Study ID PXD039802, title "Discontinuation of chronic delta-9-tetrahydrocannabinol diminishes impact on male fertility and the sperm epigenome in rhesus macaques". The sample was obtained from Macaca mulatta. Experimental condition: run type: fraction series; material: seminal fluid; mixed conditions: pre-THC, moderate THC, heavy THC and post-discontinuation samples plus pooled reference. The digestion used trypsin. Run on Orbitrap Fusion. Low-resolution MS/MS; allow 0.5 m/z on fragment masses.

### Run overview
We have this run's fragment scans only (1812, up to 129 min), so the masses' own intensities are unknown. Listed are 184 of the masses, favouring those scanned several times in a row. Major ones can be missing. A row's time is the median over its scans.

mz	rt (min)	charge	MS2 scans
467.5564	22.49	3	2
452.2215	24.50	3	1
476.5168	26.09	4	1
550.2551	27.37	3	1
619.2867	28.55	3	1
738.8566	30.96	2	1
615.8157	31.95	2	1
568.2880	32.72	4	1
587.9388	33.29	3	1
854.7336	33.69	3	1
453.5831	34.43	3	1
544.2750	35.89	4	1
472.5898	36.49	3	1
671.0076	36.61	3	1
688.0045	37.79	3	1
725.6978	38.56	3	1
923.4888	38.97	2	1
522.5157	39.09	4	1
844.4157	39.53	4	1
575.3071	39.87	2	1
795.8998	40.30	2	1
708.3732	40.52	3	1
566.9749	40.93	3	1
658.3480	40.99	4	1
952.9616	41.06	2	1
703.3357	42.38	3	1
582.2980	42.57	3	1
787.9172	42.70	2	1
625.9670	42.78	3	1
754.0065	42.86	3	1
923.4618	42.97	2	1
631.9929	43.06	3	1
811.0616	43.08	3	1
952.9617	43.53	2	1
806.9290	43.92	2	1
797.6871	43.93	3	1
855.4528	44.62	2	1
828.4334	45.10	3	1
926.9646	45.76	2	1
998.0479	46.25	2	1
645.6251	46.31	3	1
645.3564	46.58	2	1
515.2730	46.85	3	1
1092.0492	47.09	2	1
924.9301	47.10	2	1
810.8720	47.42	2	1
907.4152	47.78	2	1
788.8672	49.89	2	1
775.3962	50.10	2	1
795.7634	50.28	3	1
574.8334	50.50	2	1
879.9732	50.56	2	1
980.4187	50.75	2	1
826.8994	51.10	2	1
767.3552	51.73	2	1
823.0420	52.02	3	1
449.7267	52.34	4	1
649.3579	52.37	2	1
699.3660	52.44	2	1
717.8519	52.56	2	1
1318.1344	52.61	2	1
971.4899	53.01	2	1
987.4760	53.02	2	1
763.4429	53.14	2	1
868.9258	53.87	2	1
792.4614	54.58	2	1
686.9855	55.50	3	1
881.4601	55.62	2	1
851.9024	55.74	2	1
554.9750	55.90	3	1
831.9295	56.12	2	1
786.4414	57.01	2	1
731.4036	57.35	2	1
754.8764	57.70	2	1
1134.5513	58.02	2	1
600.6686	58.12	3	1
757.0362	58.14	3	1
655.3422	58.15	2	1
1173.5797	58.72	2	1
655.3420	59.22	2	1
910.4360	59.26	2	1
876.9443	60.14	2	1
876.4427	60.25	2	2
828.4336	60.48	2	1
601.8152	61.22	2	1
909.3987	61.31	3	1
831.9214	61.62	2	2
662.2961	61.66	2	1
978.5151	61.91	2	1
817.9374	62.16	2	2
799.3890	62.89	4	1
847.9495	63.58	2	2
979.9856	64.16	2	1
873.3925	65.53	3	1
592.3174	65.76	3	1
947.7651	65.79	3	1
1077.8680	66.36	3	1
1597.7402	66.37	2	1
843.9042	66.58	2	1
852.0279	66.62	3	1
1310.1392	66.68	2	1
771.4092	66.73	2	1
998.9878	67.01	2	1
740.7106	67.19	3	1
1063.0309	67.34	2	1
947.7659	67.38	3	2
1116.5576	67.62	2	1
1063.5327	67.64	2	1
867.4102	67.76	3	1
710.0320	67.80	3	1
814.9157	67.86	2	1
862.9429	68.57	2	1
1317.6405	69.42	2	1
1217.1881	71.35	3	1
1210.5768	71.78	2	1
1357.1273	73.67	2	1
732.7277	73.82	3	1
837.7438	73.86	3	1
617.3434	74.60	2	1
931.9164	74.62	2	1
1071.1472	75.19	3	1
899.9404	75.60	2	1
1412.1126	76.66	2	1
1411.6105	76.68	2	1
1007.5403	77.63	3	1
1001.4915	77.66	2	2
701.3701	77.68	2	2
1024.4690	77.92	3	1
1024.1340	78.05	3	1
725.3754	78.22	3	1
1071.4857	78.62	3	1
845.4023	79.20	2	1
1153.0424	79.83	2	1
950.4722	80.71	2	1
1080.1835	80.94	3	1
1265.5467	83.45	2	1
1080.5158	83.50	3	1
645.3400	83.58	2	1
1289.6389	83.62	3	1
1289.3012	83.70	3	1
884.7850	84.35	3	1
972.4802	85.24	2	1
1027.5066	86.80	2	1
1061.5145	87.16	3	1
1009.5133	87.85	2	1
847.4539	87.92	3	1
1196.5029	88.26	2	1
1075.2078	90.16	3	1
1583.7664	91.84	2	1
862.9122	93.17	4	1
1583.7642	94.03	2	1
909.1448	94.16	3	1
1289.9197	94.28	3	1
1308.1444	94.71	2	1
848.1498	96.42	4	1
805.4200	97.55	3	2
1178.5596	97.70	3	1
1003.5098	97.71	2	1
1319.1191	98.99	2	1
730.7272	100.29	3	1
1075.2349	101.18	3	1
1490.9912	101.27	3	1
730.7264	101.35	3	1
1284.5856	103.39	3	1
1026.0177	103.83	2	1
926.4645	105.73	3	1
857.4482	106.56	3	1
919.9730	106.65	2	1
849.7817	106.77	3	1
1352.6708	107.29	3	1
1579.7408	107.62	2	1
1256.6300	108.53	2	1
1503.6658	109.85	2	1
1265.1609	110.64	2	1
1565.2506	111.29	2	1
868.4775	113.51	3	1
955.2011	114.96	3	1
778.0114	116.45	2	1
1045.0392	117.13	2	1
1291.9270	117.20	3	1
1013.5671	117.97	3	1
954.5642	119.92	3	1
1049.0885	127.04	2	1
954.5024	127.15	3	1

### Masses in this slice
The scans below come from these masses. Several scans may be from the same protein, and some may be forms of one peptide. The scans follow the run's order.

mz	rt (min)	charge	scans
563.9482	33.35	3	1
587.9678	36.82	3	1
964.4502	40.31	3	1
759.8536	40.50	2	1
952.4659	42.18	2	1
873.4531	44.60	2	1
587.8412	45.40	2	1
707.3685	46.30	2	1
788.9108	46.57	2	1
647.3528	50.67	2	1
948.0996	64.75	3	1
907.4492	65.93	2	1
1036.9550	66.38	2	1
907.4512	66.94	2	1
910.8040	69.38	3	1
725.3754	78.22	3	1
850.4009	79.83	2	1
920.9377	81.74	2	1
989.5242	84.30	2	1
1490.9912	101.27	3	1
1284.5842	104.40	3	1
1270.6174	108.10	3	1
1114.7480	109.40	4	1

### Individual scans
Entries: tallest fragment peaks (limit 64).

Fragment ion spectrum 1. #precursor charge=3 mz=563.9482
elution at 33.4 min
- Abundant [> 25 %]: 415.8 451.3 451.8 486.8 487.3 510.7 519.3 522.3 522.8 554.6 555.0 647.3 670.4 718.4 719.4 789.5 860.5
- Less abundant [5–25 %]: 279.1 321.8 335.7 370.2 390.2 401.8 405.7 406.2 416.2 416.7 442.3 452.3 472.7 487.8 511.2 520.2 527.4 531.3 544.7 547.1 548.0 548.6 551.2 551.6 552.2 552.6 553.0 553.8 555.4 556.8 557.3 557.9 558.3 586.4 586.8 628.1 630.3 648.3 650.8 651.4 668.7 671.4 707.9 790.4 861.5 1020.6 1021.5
Peak labels:
  279.1 b2(2+)
  335.7 b3(2+)
  390.2 y3
  415.8 b4(2+)
  442.3 b1
  451.3 b5(2+)
  486.8 b6(2+)
  510.7 y9(2+)
  519.3 y4
  520.2 y4 M+1
  522.3 b7(2+)
  557.3 b2
  557.9 precursor-H2O(3+)
  586.4 b8(2+)
  630.3 y5-NH3
  647.3 y5
  648.3 y5 M+1
  650.8 b9(2+)
  670.4 b3
  671.4 b3 M+1
  707.9 b10(2+)
  718.4 y6
  719.4 y6 M+1
  789.5 y7
  790.4 y7 M+1
  860.5 y8
  861.5 y8 M+1
  1020.6 y9
  1021.5 y9 M+1
Candidates, best first:
#1 (tmtpro)-HDLC(cam)AAAQENTR - very strong, 99%
From: Stanniocalcin-2 (STC2, F6WDI3)

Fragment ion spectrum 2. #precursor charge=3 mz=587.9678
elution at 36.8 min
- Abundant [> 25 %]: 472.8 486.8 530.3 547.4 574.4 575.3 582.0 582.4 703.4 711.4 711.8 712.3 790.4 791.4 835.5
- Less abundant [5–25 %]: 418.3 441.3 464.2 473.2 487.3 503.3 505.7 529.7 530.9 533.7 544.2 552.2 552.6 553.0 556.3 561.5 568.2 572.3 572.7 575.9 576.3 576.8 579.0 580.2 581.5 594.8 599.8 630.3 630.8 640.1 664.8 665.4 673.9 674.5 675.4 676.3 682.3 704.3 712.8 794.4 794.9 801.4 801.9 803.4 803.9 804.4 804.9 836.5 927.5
Peak labels:
  418.3 b1
  464.2 y8(2+)
  486.8 b5(2+)
  503.3 y4
  530.3 b6(2+)
  544.2 y9(2+)
  547.4 b2
  556.3 y5-H2O
  574.4 y5
  582.0 precursor-H2O(3+)
  594.8 b7(2+)
  630.3 b8(2+)
  673.9 b9(2+)
  675.4 b3
  676.3 b3 M+1
  703.4 y6
  704.3 y6 M+1
  790.4 y7
  791.4 y7 M+1
  794.4 b11(2+)
  835.5 b4
  836.5 b4 M+1
  927.5 y8
Candidates, best first:
#1 (tmtpro)-LEQC(cam)HSEASLQR - very strong, 99%
From: Acrosin-binding protein (EGK_03281, A0A8J8Y1G7)

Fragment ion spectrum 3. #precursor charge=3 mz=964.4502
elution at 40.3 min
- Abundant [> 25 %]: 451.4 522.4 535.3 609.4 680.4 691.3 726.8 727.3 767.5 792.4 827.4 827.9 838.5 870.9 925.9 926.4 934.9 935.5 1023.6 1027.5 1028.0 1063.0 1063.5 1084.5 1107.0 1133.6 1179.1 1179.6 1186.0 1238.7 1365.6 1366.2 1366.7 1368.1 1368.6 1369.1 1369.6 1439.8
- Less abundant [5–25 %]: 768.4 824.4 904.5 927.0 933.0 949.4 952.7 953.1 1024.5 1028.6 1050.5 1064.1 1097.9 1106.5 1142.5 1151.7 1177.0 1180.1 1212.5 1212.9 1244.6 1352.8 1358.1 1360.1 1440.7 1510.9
Peak labels:
  451.4 y1
  522.4 y2
  535.3 b2
  609.4 y3
  680.4 y4
  691.3 b9(2+)
  726.8 b10(2+)
  767.5 y5
  768.4 y5 M+1
  792.4 b5
  824.4 y14(2+)
  827.4 b12(2+)
  838.5 y6
  870.9 b13(2+)
  904.5 y15(2+)
  934.9 b14(2+)
  1023.6 y8
  1024.5 y8 M+1
  1027.5 b16(2+)
  1050.5 y17(2+)
  1063.0 b17(2+)
  1084.5 b7
  1142.5 b19(2+)
  1151.7 y9
  1179.1 y20(2+)
  1212.5 b21-NH3(2+) or b21-H2O(2+)
  1238.7 y10
  1244.6 b8
  1352.8 y11
  1439.8 y12
  1440.7 y12 M+1
  1510.9 y13
Candidates, best first:
#1 (tmtpro)-DDAGEYEC(cam)HASNSQGQASASAK(tmtpro) - very strong, 99%
From: Insulin-like growth factor-binding protein 7 (IGFBP7, F6QI33)

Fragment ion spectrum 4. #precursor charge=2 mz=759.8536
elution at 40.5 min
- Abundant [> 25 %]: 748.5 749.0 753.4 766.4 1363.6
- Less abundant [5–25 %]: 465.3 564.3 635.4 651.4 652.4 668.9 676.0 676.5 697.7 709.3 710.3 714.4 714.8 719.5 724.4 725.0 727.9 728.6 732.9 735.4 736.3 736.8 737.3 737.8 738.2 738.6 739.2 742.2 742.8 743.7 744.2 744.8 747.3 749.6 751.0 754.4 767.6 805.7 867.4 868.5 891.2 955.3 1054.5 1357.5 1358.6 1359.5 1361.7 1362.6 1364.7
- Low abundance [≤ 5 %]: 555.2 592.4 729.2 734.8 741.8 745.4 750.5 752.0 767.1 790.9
Peak labels:
  465.3 b1
  555.2 y4
  564.3 b2
  635.4 y5-NH3
  651.4 b3
  652.4 y5
  735.4 y6-H2O
  748.5 b4-H2O
  751.0 precursor-H2O(2+)
  753.4 y6
  754.4 y6 M+1
  766.4 b4
  867.4 b5
  955.3 y8
  1054.5 y9
Candidates, best first:
#1 (tmtpro)-C(cam)VSDTPGYC(cam)R - very strong, 99%
From: Beta-defensin (DEFB132, A0A5F7ZRE1)

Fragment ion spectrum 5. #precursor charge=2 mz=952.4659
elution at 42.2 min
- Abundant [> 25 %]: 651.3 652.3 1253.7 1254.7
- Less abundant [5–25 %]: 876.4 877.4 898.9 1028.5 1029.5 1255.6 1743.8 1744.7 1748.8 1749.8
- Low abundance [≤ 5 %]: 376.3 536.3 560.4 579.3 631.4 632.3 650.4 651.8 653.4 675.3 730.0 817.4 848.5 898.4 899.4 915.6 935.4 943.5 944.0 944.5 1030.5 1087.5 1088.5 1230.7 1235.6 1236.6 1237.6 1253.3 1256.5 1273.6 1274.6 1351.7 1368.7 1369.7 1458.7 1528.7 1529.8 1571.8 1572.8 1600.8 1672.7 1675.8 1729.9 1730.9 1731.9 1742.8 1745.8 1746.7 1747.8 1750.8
Peak labels:
  376.3 b1
  536.3 b2
  631.4 y6
  632.3 y6 M+1
  651.3 b3
  876.4 b5
  877.4 b5 M+1
  1028.5 y10
  1087.5 b7
  1088.5 b7 M+1
  1235.6 y12-H2O
  1236.6 y12-NH3
  1237.6 y12-NH3 M+1
  1253.7 y12
  1254.7 y12 M+1
  1273.6 b9
  1274.6 b9 M+1
  1369.7 b10-H2O
  1458.7 b11
  1528.7 y14
  1571.8 b12
Candidates, best first:
#1 (tmtpro)-AC(cam)DPQPNGENAISAR - very strong, 99%
From: Phospholipase B-like (PLBD2, A0A5F7ZMA3)

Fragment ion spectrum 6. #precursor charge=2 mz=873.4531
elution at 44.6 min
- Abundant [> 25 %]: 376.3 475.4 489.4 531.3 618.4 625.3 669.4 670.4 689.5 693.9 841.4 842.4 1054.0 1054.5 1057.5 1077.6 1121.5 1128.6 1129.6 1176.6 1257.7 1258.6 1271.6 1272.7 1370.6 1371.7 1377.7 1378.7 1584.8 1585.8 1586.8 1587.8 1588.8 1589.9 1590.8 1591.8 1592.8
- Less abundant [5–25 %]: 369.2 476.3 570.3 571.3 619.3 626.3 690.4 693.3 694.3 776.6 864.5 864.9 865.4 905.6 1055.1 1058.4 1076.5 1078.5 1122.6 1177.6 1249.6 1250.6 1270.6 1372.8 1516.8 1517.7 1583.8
Peak labels:
  369.2 y3
  376.3 b1
  489.4 b2
  618.4 b3
  619.3 b3 M+1
  625.3 y6
  626.3 y6 M+1
  689.5 b4
  690.4 b4 M+1
  776.6 b5
  841.4 y8
  842.4 y8 M+1
  864.5 precursor-H2O(2+)
  905.6 b6
  1057.5 y10
  1058.4 y10 M+1
  1121.5 b8
  1122.6 b8 M+1
  1128.6 y11
  1129.6 y11 M+1
  1249.6 b10
  1257.7 y12
  1370.6 y13
  1371.7 y13 M+1
  1377.7 b11
  1378.7 b11 M+1
Candidates, best first:
#1 (tmtpro)-ALEASESEGAQPPR - very strong, 99%
From: V-set and immunoglobulin domain containing 10 like (VSIG10L, F7DFE6)

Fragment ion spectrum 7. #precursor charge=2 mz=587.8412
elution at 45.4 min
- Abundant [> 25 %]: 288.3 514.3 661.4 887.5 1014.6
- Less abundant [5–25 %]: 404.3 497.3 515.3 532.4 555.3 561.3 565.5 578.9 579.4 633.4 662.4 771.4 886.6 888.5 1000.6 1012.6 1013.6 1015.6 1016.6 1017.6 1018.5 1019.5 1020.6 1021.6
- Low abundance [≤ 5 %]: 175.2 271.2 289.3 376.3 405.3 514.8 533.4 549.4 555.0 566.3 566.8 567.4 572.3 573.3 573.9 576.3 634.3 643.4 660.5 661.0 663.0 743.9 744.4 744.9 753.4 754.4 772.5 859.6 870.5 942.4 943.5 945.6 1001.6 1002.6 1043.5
Peak labels:
  175.2 y1
  271.2 y2-NH3
  288.3 y2
  376.3 a1
  404.3 b1
  405.3 b1 M+1
  497.3 y4-NH3
  514.3 y4
  532.4 b2
  533.4 b2 M+1
  578.9 precursor-H2O(2+)
  633.4 a3
  661.4 b3
  662.4 b3 M+1
  753.4 y6-H2O
  754.4 y6-NH3
  771.4 y6
  772.5 y6 M+1
  859.6 a5
  870.5 b5-NH3
  887.5 b5
  888.5 b5 M+1
  1000.6 b6
  1001.6 b6 M+1
Candidates, best first:
#1 (tmtpro)-VQEPELR - very strong, 98%
From: Zinc-alpha-2-glycoprotein (AZGP1, F6YWS9)

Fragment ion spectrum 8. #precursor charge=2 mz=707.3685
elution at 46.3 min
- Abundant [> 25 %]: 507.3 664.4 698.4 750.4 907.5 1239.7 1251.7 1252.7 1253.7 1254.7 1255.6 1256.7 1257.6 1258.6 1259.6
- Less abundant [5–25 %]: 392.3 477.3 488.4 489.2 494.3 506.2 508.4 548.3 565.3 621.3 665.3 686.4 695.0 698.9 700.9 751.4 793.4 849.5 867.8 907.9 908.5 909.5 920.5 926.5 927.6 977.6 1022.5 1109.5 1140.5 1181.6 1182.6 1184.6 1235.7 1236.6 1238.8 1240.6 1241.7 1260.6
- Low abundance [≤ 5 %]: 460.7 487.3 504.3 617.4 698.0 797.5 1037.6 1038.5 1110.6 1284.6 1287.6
Peak labels:
  392.3 b1
  477.3 y4-NH3
  489.2 b2-H2O
  494.3 y4
  507.3 b2
  508.4 b2 M+1
  548.3 y5-NH3
  565.3 y5
  621.3 b3
  664.4 y6
  665.3 y6 M+1
  698.4 precursor-H2O(2+)
  750.4 b4
  751.4 b4 M+1
  793.4 y7
  849.5 b5
  907.5 y8
  920.5 b6
  977.6 b7
  1022.5 y9
  1140.5 b8
  1239.7 b9
  1240.6 b9 M+1
Candidates, best first:
#1 (tmtpro)-SDNEVAGYVR - very strong, 99%
From: Carboxypeptidase (CPVL, F6WTX1)

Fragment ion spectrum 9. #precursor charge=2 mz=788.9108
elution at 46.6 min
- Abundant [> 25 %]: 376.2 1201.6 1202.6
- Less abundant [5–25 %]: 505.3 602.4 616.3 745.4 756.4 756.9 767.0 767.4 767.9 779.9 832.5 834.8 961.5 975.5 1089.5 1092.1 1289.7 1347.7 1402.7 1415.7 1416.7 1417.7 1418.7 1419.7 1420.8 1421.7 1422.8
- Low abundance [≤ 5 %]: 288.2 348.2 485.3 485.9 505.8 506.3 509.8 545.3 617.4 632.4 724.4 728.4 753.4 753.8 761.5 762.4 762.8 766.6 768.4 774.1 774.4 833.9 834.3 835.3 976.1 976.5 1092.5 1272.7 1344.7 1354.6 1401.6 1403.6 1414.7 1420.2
Peak labels:
  288.2 y2
  376.2 b1
  602.4 b3
  616.3 y6
  617.4 y6 M+1
  728.4 y7-NH3
  745.4 y7
  779.9 precursor-H2O(2+)
  832.5 b5
  961.5 b6
  975.5 y9
  1089.5 b8
  1201.6 y11
  1202.6 y11 M+1
  1289.7 b10
  1402.7 b11
  1403.6 b11 M+1
Candidates, best first:
#1 (tmtpro)-APETEEGAAELR - very strong, 99%
From: V-set and immunoglobulin domain containing 10 like (VSIG10L, F7DFE6)

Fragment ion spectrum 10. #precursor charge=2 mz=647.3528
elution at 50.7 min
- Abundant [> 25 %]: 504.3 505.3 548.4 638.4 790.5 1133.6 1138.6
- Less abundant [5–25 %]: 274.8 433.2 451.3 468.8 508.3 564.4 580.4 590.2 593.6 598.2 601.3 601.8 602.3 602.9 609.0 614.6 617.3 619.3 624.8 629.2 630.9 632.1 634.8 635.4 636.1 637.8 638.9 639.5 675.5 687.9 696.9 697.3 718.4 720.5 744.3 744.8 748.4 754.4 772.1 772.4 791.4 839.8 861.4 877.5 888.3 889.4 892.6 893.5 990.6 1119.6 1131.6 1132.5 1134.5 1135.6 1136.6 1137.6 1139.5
Peak labels:
  433.2 b1
  504.3 y4
  505.3 y4 M+1
  601.3 y5-H2O
  602.3 y5-NH3
  619.3 y5
  638.4 precursor-H2O(2+)
  675.5 b3
  748.4 y6
  772.4 b4-H2O
  790.5 b4
  791.4 b4 M+1
  861.4 y7
  877.5 b5
  990.6 b6
  1119.6 b7
Candidates, best first:
#1 (tmtpro)-QLEDSLER - very strong, 99%
From: Huntingtin-interacting protein 1 (HIP1, F7EPS9)

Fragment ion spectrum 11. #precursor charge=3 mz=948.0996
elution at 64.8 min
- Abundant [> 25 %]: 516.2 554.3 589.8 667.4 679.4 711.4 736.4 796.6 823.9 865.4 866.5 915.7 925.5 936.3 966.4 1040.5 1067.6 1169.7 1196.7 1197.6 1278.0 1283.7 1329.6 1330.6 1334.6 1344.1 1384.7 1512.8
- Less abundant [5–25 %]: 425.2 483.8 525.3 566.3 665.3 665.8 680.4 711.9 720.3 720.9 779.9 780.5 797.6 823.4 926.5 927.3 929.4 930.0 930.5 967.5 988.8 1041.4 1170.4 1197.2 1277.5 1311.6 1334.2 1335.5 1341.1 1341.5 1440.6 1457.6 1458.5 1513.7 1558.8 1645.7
Peak labels: no assignments
Candidates, best first: no reliable match

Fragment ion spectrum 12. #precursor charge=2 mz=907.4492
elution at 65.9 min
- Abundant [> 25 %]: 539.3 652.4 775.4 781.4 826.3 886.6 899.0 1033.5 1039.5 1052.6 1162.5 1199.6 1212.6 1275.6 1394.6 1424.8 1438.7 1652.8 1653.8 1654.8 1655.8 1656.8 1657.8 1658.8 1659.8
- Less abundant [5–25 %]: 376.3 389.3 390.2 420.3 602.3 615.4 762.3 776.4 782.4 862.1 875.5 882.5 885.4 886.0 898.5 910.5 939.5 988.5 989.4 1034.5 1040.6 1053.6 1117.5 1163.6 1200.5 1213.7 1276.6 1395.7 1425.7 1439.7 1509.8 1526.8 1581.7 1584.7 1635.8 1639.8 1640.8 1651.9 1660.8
Peak labels:
  376.3 b1
  389.3 y3
  539.3 b2
  615.4 y5
  652.4 b3
  775.4 y6
  776.4 y6 M+1
  781.4 b4
  782.4 b4 M+1
  882.5 a5
  898.5 precursor-H2O(2+)
  910.5 b5
  1033.5 y8
  1034.5 y8 M+1
  1039.5 b6
  1040.6 b6 M+1
  1162.5 y9
  1163.6 y9 M+1
  1199.6 b7
  1200.5 b7 M+1
  1275.6 y10
  1276.6 y10 M+1
  1438.7 y11
  1439.7 y11 M+1
  1526.8 b10
  1639.8 b11
  1640.8 b11 M+1
Candidates, best first:
#1 (tmtpro)-AYLEEEC(cam)PETLR - very strong, 99%
From: Zinc-alpha-2-glycoprotein (AZGP1, F6YWS9)

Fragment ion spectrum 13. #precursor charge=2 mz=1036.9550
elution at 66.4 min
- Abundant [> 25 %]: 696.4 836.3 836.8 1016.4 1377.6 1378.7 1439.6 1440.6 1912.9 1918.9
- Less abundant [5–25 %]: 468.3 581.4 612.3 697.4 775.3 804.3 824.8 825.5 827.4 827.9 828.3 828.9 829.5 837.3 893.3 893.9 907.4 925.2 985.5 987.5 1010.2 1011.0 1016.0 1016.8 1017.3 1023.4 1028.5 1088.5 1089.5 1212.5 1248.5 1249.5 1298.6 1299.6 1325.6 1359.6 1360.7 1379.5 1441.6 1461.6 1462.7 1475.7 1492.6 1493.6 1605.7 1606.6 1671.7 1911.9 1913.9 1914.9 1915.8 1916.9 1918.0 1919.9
Peak labels:
  468.3 b1
  581.4 b2
  612.3 y4
  696.4 b3
  697.4 b3 M+1
  775.3 y5
  825.5 b4
  985.5 b5
  1088.5 y8
  1089.5 y8 M+1
  1248.5 y9
  1249.5 y9 M+1
  1298.6 b8
  1299.6 b8 M+1
  1359.6 y10-H2O
  1360.7 y10-H2O M+1
  1377.6 y10
  1378.7 y10 M+1
  1461.6 b9
  1475.7 y11-NH3
  1492.6 y11
  1493.6 y11 M+1
  1605.7 y12
  1606.6 b10-H2O
Candidates, best first:
#1 (tmtpro)-YIDEC(cam)PSEYYNC(cam)R - very strong, 99%
From: Beta-defensin (EGK_18674, G7N0G8)

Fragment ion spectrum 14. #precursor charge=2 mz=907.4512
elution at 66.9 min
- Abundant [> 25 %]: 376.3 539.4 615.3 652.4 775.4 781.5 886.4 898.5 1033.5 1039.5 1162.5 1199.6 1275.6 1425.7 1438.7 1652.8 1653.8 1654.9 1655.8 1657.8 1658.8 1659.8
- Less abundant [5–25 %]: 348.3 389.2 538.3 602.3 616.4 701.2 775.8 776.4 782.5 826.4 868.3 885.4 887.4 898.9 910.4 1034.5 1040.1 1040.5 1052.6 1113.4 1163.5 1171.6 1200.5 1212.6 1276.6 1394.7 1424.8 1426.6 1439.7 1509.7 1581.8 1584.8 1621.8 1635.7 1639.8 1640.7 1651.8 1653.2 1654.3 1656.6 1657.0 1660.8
Same precursor as scan 12. Shared peaks include that scan's b11, y3, y5, y6, y8, y9, y10 and y11.
Peak labels:
  348.3 a1
  376.3 b1
  389.2 y3
  539.4 b2
  615.3 y5
  616.4 y5 M+1
  652.4 b3
  775.4 y6
  781.5 b4
  782.5 b4 M+1
  898.5 precursor-H2O(2+)
  910.4 b5
  1033.5 y8
  1034.5 y8 M+1
  1039.5 b6
  1162.5 y9
  1163.5 y9 M+1
  1171.6 a7
  1199.6 b7
  1200.5 b7 M+1
  1275.6 y10
  1276.6 y10 M+1
  1425.7 b9
  1426.6 b9 M+1
  1438.7 y11
  1439.7 y11 M+1
  1621.8 b11-H2O
  1639.8 b11
  1640.7 b11 M+1
Candidates, best first:
#1 (tmtpro)-AYLEEEC(cam)PETLR - very strong, 99%
From: Zinc-alpha-2-glycoprotein (AZGP1, F6YWS9)

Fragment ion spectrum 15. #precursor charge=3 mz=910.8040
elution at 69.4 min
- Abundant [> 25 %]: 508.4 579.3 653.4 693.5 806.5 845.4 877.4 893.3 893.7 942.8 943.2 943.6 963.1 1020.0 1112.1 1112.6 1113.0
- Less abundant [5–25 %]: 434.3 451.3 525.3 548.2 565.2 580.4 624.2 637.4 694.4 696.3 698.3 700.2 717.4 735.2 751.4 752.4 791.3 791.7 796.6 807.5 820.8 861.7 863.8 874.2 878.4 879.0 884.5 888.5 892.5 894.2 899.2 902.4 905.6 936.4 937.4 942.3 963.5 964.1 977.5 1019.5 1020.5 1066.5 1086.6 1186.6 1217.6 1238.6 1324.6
Peak labels:
  434.3 y1-NH3
  451.3 y1 or a2
  508.4 y2
  579.3 y3
  693.5 y4 or b4
  806.5 y5
  905.6 y6
  936.4 b6
  1019.5 y17(2+) or b17(2+)
  1112.1 b19(2+)
  1324.6 b10
Candidates, best first:
#1 (tmtpro)-SSTINEEDGSSEEGVVINAGK(tmtpro) - very strong, 99%
From: Chromosome 1 C1orf56 homolog (C1H1orf56, G7MDJ1)

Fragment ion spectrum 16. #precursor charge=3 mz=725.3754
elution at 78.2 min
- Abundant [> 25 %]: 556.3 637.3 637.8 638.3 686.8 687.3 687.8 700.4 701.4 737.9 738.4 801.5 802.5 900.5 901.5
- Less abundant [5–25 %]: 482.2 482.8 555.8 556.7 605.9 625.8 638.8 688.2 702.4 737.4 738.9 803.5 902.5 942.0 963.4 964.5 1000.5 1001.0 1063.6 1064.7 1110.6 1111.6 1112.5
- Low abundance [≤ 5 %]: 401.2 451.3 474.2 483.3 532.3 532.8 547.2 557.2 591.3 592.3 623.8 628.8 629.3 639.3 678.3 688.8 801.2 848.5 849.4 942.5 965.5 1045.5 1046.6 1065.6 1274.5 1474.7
Peak labels: no assignments
Candidates, best first: not identified

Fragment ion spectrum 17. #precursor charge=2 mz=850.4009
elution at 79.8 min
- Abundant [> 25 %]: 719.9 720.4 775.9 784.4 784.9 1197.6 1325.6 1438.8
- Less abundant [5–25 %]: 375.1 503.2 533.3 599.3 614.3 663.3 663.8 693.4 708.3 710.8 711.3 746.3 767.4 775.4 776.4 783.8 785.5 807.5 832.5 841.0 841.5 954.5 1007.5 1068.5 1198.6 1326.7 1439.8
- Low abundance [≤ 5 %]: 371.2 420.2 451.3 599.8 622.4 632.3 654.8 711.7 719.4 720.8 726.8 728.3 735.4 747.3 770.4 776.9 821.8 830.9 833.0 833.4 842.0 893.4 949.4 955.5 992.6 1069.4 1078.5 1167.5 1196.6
Peak labels:
  375.1 y3
  420.2 b1
  503.2 y4
  533.3 b2
  614.3 y5-H2O
  632.3 y5
  693.4 b3
  728.3 y6-H2O
  746.3 y6
  747.3 y6 M+1
  807.5 b4
  841.5 precursor-H2O(2+)
  893.4 y7
  954.5 b5
  955.5 b5 M+1
  1007.5 y8
  1068.5 b6
  1069.4 b6 M+1
  1167.5 y9
  1197.6 b7
  1198.6 b7 M+1
  1325.6 b8
  1326.7 b8 M+1
  1438.8 b9
  1439.8 b9 M+1
Candidates, best first:
#1 (tmtpro)-DLC(cam)NFNEQLEN - very strong, 99%
From: CD59 glycoprotein (C14H11orf91, A0A5F8AJX4)

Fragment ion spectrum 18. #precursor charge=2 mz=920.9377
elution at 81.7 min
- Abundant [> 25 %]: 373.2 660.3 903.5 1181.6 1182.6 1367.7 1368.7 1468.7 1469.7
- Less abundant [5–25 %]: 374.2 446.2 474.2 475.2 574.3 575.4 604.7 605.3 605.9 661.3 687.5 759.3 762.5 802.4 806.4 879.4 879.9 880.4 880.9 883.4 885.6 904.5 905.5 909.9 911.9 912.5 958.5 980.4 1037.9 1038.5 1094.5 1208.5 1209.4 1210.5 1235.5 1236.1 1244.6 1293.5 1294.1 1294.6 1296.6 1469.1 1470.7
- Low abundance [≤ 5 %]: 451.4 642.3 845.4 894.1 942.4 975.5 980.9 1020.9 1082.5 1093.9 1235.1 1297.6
Peak labels: no assignments
Candidates, best first: unknown

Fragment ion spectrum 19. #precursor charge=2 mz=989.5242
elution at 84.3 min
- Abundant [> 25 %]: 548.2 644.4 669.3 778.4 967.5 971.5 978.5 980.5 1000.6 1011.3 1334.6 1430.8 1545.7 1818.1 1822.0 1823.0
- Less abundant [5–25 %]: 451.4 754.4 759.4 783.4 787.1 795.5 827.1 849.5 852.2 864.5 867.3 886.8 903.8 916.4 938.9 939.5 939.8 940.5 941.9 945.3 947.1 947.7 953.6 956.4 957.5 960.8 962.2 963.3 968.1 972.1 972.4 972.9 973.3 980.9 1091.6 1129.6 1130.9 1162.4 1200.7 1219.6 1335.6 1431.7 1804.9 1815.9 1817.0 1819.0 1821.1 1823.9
Peak labels:
  548.2 b2
  644.4 y6
  759.4 y7
  778.4 b4
  849.5 b5
  978.5 b6
  980.5 precursor-H2O(2+)
  1000.6 y9
  1091.6 b7
  1129.6 y10
  1200.7 y11
  1219.6 b8
  1334.6 b9
  1335.6 b9 M+1
  1430.8 y13
  1431.7 y13 M+1
  1545.7 y14
Candidates, best first:
#1 (tmtpro)-QDTEAELQDATLALR - very strong, 99%
From: Nectin cell adhesion molecule 2 (NECTIN2, I0FI24)

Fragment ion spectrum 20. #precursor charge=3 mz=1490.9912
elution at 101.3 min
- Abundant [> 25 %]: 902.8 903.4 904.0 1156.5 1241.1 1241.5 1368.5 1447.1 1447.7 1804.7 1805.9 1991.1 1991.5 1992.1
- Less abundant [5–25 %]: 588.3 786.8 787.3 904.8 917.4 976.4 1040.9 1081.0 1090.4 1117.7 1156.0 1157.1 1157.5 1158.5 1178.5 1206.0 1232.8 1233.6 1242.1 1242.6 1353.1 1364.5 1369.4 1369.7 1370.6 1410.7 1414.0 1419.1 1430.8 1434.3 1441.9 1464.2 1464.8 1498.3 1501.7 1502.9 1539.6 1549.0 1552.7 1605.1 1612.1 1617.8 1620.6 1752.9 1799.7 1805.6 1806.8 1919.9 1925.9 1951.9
Peak labels:
  588.3 b3
  903.4 y16(2+)
  976.4 y17(2+)
  1040.9 y18(2+)
  1081.0 b19(2+)
  1117.7 b8
  1156.0 y20(2+)
  1178.5 y10-H2O
  1206.0 y21(2+)
  1241.1 y22(2+)
  1368.5 y12
  1369.4 y12 M+1
  1419.1 y26-H2O(2+)
  1430.8 b11
  1501.7 b12
  1620.6 y30(2+)
  1799.7 y33(2+)
  1804.7 y16
  1805.6 y16 M+1
  1919.9 b16
  1951.9 y17
  1991.1 b35(2+) or b17
Candidates, best first:
#1 (tmtpro)-LGLGIDEDDPTADDTSAAVTEEM(ox)PPLEGDDDTSRMEEVD - strong, 90%
From: Heat shock protein 90 alpha family class A member 1 (HSP90AA1, A0A5F8ARZ4)

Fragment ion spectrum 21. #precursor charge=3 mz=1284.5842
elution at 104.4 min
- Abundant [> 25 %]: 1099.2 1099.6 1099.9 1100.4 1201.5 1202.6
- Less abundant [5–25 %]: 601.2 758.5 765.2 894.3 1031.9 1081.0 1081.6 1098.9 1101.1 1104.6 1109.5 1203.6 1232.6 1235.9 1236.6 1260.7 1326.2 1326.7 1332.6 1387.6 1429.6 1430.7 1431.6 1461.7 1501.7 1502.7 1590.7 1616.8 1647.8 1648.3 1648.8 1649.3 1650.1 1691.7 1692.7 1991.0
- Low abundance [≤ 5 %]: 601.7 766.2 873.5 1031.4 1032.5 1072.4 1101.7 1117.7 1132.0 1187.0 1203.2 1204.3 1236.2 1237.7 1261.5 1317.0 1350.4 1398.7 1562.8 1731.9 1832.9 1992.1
Against scan 20, the neutral mass is about 619.22 Da lighter. The peaks in common include scan 20's b8, b11, b12 and b19(2+). Shifted by that mass: scan 20's y17 to 1332.6 (y12 here).
Peak labels:
  601.2 y11(2+)
  758.5 b5
  765.2 y7
  766.2 y7 M+1
  873.5 b6
  894.3 y8
  1031.9 b18(2+)
  1081.0 b19(2+)
  1099.6 b8-H2O
  1104.6 y10
  1109.5 y21-H2O(2+)
  1117.7 b8
  1187.0 b21-H2O(2+)
  1201.5 y11
  1202.6 y11 M+1
  1232.6 b9
  1260.7 b22(2+)
  1326.2 b23(2+)
  1332.6 y12
  1430.7 b11
  1431.6 b11 M+1
  1461.7 y13
  1501.7 b12
  1502.7 b12 M+1
  1590.7 y14
  1616.8 b13
  1691.7 y15
  1692.7 y15 M+1
  1731.9 b14
  1832.9 b15
  1991.0 b17
  1992.1 b17 M+1
Candidates, best first:
#1 (tmtpro)-LGLGIDEDDPTADDTSAAVTEEMPPLEGDDDTSR - very strong, 99%
From: Heat shock protein 90 alpha family class A member 1 (HSP90AA1, A0A5F8ARZ4)

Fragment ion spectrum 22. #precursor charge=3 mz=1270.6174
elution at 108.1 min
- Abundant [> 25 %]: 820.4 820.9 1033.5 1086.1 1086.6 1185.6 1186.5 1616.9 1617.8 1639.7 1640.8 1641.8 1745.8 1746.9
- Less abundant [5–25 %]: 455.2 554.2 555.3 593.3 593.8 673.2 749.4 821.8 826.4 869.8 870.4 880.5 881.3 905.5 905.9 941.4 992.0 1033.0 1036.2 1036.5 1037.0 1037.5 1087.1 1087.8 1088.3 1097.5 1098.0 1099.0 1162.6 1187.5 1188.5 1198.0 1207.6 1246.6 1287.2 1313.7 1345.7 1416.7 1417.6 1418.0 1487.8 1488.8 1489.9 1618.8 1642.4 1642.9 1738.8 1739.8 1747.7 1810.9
Peak labels:
  593.3 y11(2+)
  749.4 y7
  820.4 y15(2+)
  869.8 y16(2+)
  905.9 y17(2+)
  941.4 y18(2+)
  992.0 b17-H2O(2+)
  1033.5 y20(2+)
  1036.5 b18(2+)
  1086.1 b19(2+)
  1097.5 y21(2+)
  1185.6 y11
  1198.0 y23(2+)
  1246.6 b9
  1345.7 b10
  1416.7 b11
  1417.6 b11 M+1
  1487.8 b12
  1488.8 b12 M+1
  1616.9 b13
  1617.8 b13 M+1
  1639.7 y15
  1738.8 y16
  1739.8 y16 M+1
  1745.8 b14
  1746.9 b14 M+1
Candidates, best first:
#1 (tmtpro)-LGLGIDEDEVAAEEPSAAVPDEIPPLEGDEDASR - strong, 90%
From: a variant or close relative of Heat shock protein 90 alpha family class A member 1 (HSP90AA1, A0A5F8ARZ4)

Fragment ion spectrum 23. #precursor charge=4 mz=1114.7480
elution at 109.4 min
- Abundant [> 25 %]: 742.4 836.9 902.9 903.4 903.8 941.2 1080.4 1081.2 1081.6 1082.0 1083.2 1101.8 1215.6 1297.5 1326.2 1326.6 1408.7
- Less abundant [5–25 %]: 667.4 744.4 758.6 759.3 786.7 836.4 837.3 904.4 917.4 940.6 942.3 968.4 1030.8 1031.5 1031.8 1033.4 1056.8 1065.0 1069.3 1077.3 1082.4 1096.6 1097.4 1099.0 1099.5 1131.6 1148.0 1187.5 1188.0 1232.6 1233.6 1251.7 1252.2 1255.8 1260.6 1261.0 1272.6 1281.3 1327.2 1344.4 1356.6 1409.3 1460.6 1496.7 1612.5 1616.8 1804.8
Peak labels:
  758.6 b5
  902.9 y16(2+)
  968.4 y17(2+)
  1081.6 y9
  1099.5 b8-H2O
  1131.6 b20(2+)
  1148.0 y20(2+)
  1232.6 b9
  1233.6 b9 M+1
  1251.7 b22-H2O(2+)
  1261.0 b22(2+)
  1326.2 b23(2+)
  1612.5 y30(2+)
  1616.8 b13
  1804.8 y16
Candidates, best first:
#1 (tmtpro)-LGLGIDEDDPTADDTSAAVTEEMPPLEGDDDTSRMEEVD via the M+1 peak - weak, 40%
From: Heat shock protein 90 alpha family class A member 1 (HSP90AA1, A0A5F8ARZ4), if the peptide is right

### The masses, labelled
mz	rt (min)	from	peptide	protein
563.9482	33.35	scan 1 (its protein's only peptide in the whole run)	(tmtpro)-HDLC(cam)AAAQENTR	STC2 (rests on one peptide)
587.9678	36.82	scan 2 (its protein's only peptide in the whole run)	(tmtpro)-LEQC(cam)HSEASLQR	Acrosin-binding protein (A0A8J8Y1G7) (rests on one peptide)
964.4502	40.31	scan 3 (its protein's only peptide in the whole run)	(tmtpro)-DDAGEYEC(cam)HASNSQGQASASAK(tmtpro)	IGFBP7 (rests on one peptide)
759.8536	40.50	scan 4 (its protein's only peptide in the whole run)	(tmtpro)-C(cam)VSDTPGYC(cam)R	DEFB132 (rests on one peptide)
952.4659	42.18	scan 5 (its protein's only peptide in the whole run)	(tmtpro)-AC(cam)DPQPNGENAISAR	PLBD2 (rests on one peptide)
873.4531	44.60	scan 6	(tmtpro)-ALEASESEGAQPPR	VSIG10L
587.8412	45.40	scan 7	(tmtpro)-VQEPELR	AZGP1
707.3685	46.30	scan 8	(tmtpro)-SDNEVAGYVR	CPVL
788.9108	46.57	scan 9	(tmtpro)-APETEEGAAELR	VSIG10L
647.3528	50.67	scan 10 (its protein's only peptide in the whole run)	(tmtpro)-QLEDSLER	HIP1 (rests on one peptide)
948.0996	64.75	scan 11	unassigned	-
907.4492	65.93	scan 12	(tmtpro)-AYLEEEC(cam)PETLR	AZGP1
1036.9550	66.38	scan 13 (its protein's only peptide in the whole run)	(tmtpro)-YIDEC(cam)PSEYYNC(cam)R	Beta-defensin (G7N0G8) (rests on one peptide)
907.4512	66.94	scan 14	(tmtpro)-AYLEEEC(cam)PETLR	AZGP1
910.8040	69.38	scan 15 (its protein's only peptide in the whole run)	(tmtpro)-SSTINEEDGSSEEGVVINAGK(tmtpro)	C1H1orf56 (rests on one peptide)
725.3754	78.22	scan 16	unassigned	-
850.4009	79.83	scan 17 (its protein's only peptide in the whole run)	(tmtpro)-DLC(cam)NFNEQLEN	C14H11orf91 (rests on one peptide)
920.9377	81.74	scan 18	unassigned	-
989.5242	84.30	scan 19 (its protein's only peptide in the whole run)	(tmtpro)-QDTEAELQDATLALR	NECTIN2 (rests on one peptide)
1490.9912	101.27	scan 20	(tmtpro)-LGLGIDEDDPTADDTSAAVTEEM(ox)PPLEGDDDTSRMEEVD	HSP90AA1
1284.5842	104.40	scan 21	(tmtpro)-LGLGIDEDDPTADDTSAAVTEEMPPLEGDDDTSR	HSP90AA1
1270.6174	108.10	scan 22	(tmtpro)-LGLGIDEDEVAAEEPSAAVPDEIPPLEGDEDASR	a variant or close relative of HSP90AA1
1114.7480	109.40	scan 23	(tmtpro)-LGLGIDEDDPTADDTSAAVTEEMPPLEGDDDTSRMEEVD via the M+1 peak (only a guess)	HSP90AA1, if the peptide is right

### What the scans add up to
- Scans 6 and 9: 2 peptides of V-set and immunoglobulin domain containing 10 like (VSIG10L, F7DFE6). These scans cover residues 374-385 and 406-419 of its 999 residues.
- Scans 7, 12 and 14: 2 peptides of Zinc-alpha-2-glycoprotein (AZGP1, F6YWS9). These scans cover residues 180-191 and 245-251 of its 322 residues.
- Scans 20, 21 and 22: 3 peptides of Heat shock protein 90 alpha family class A member 1 (HSP90AA1, A0A5F8ARZ4) or of its close relatives. Scan 23 may belong here too.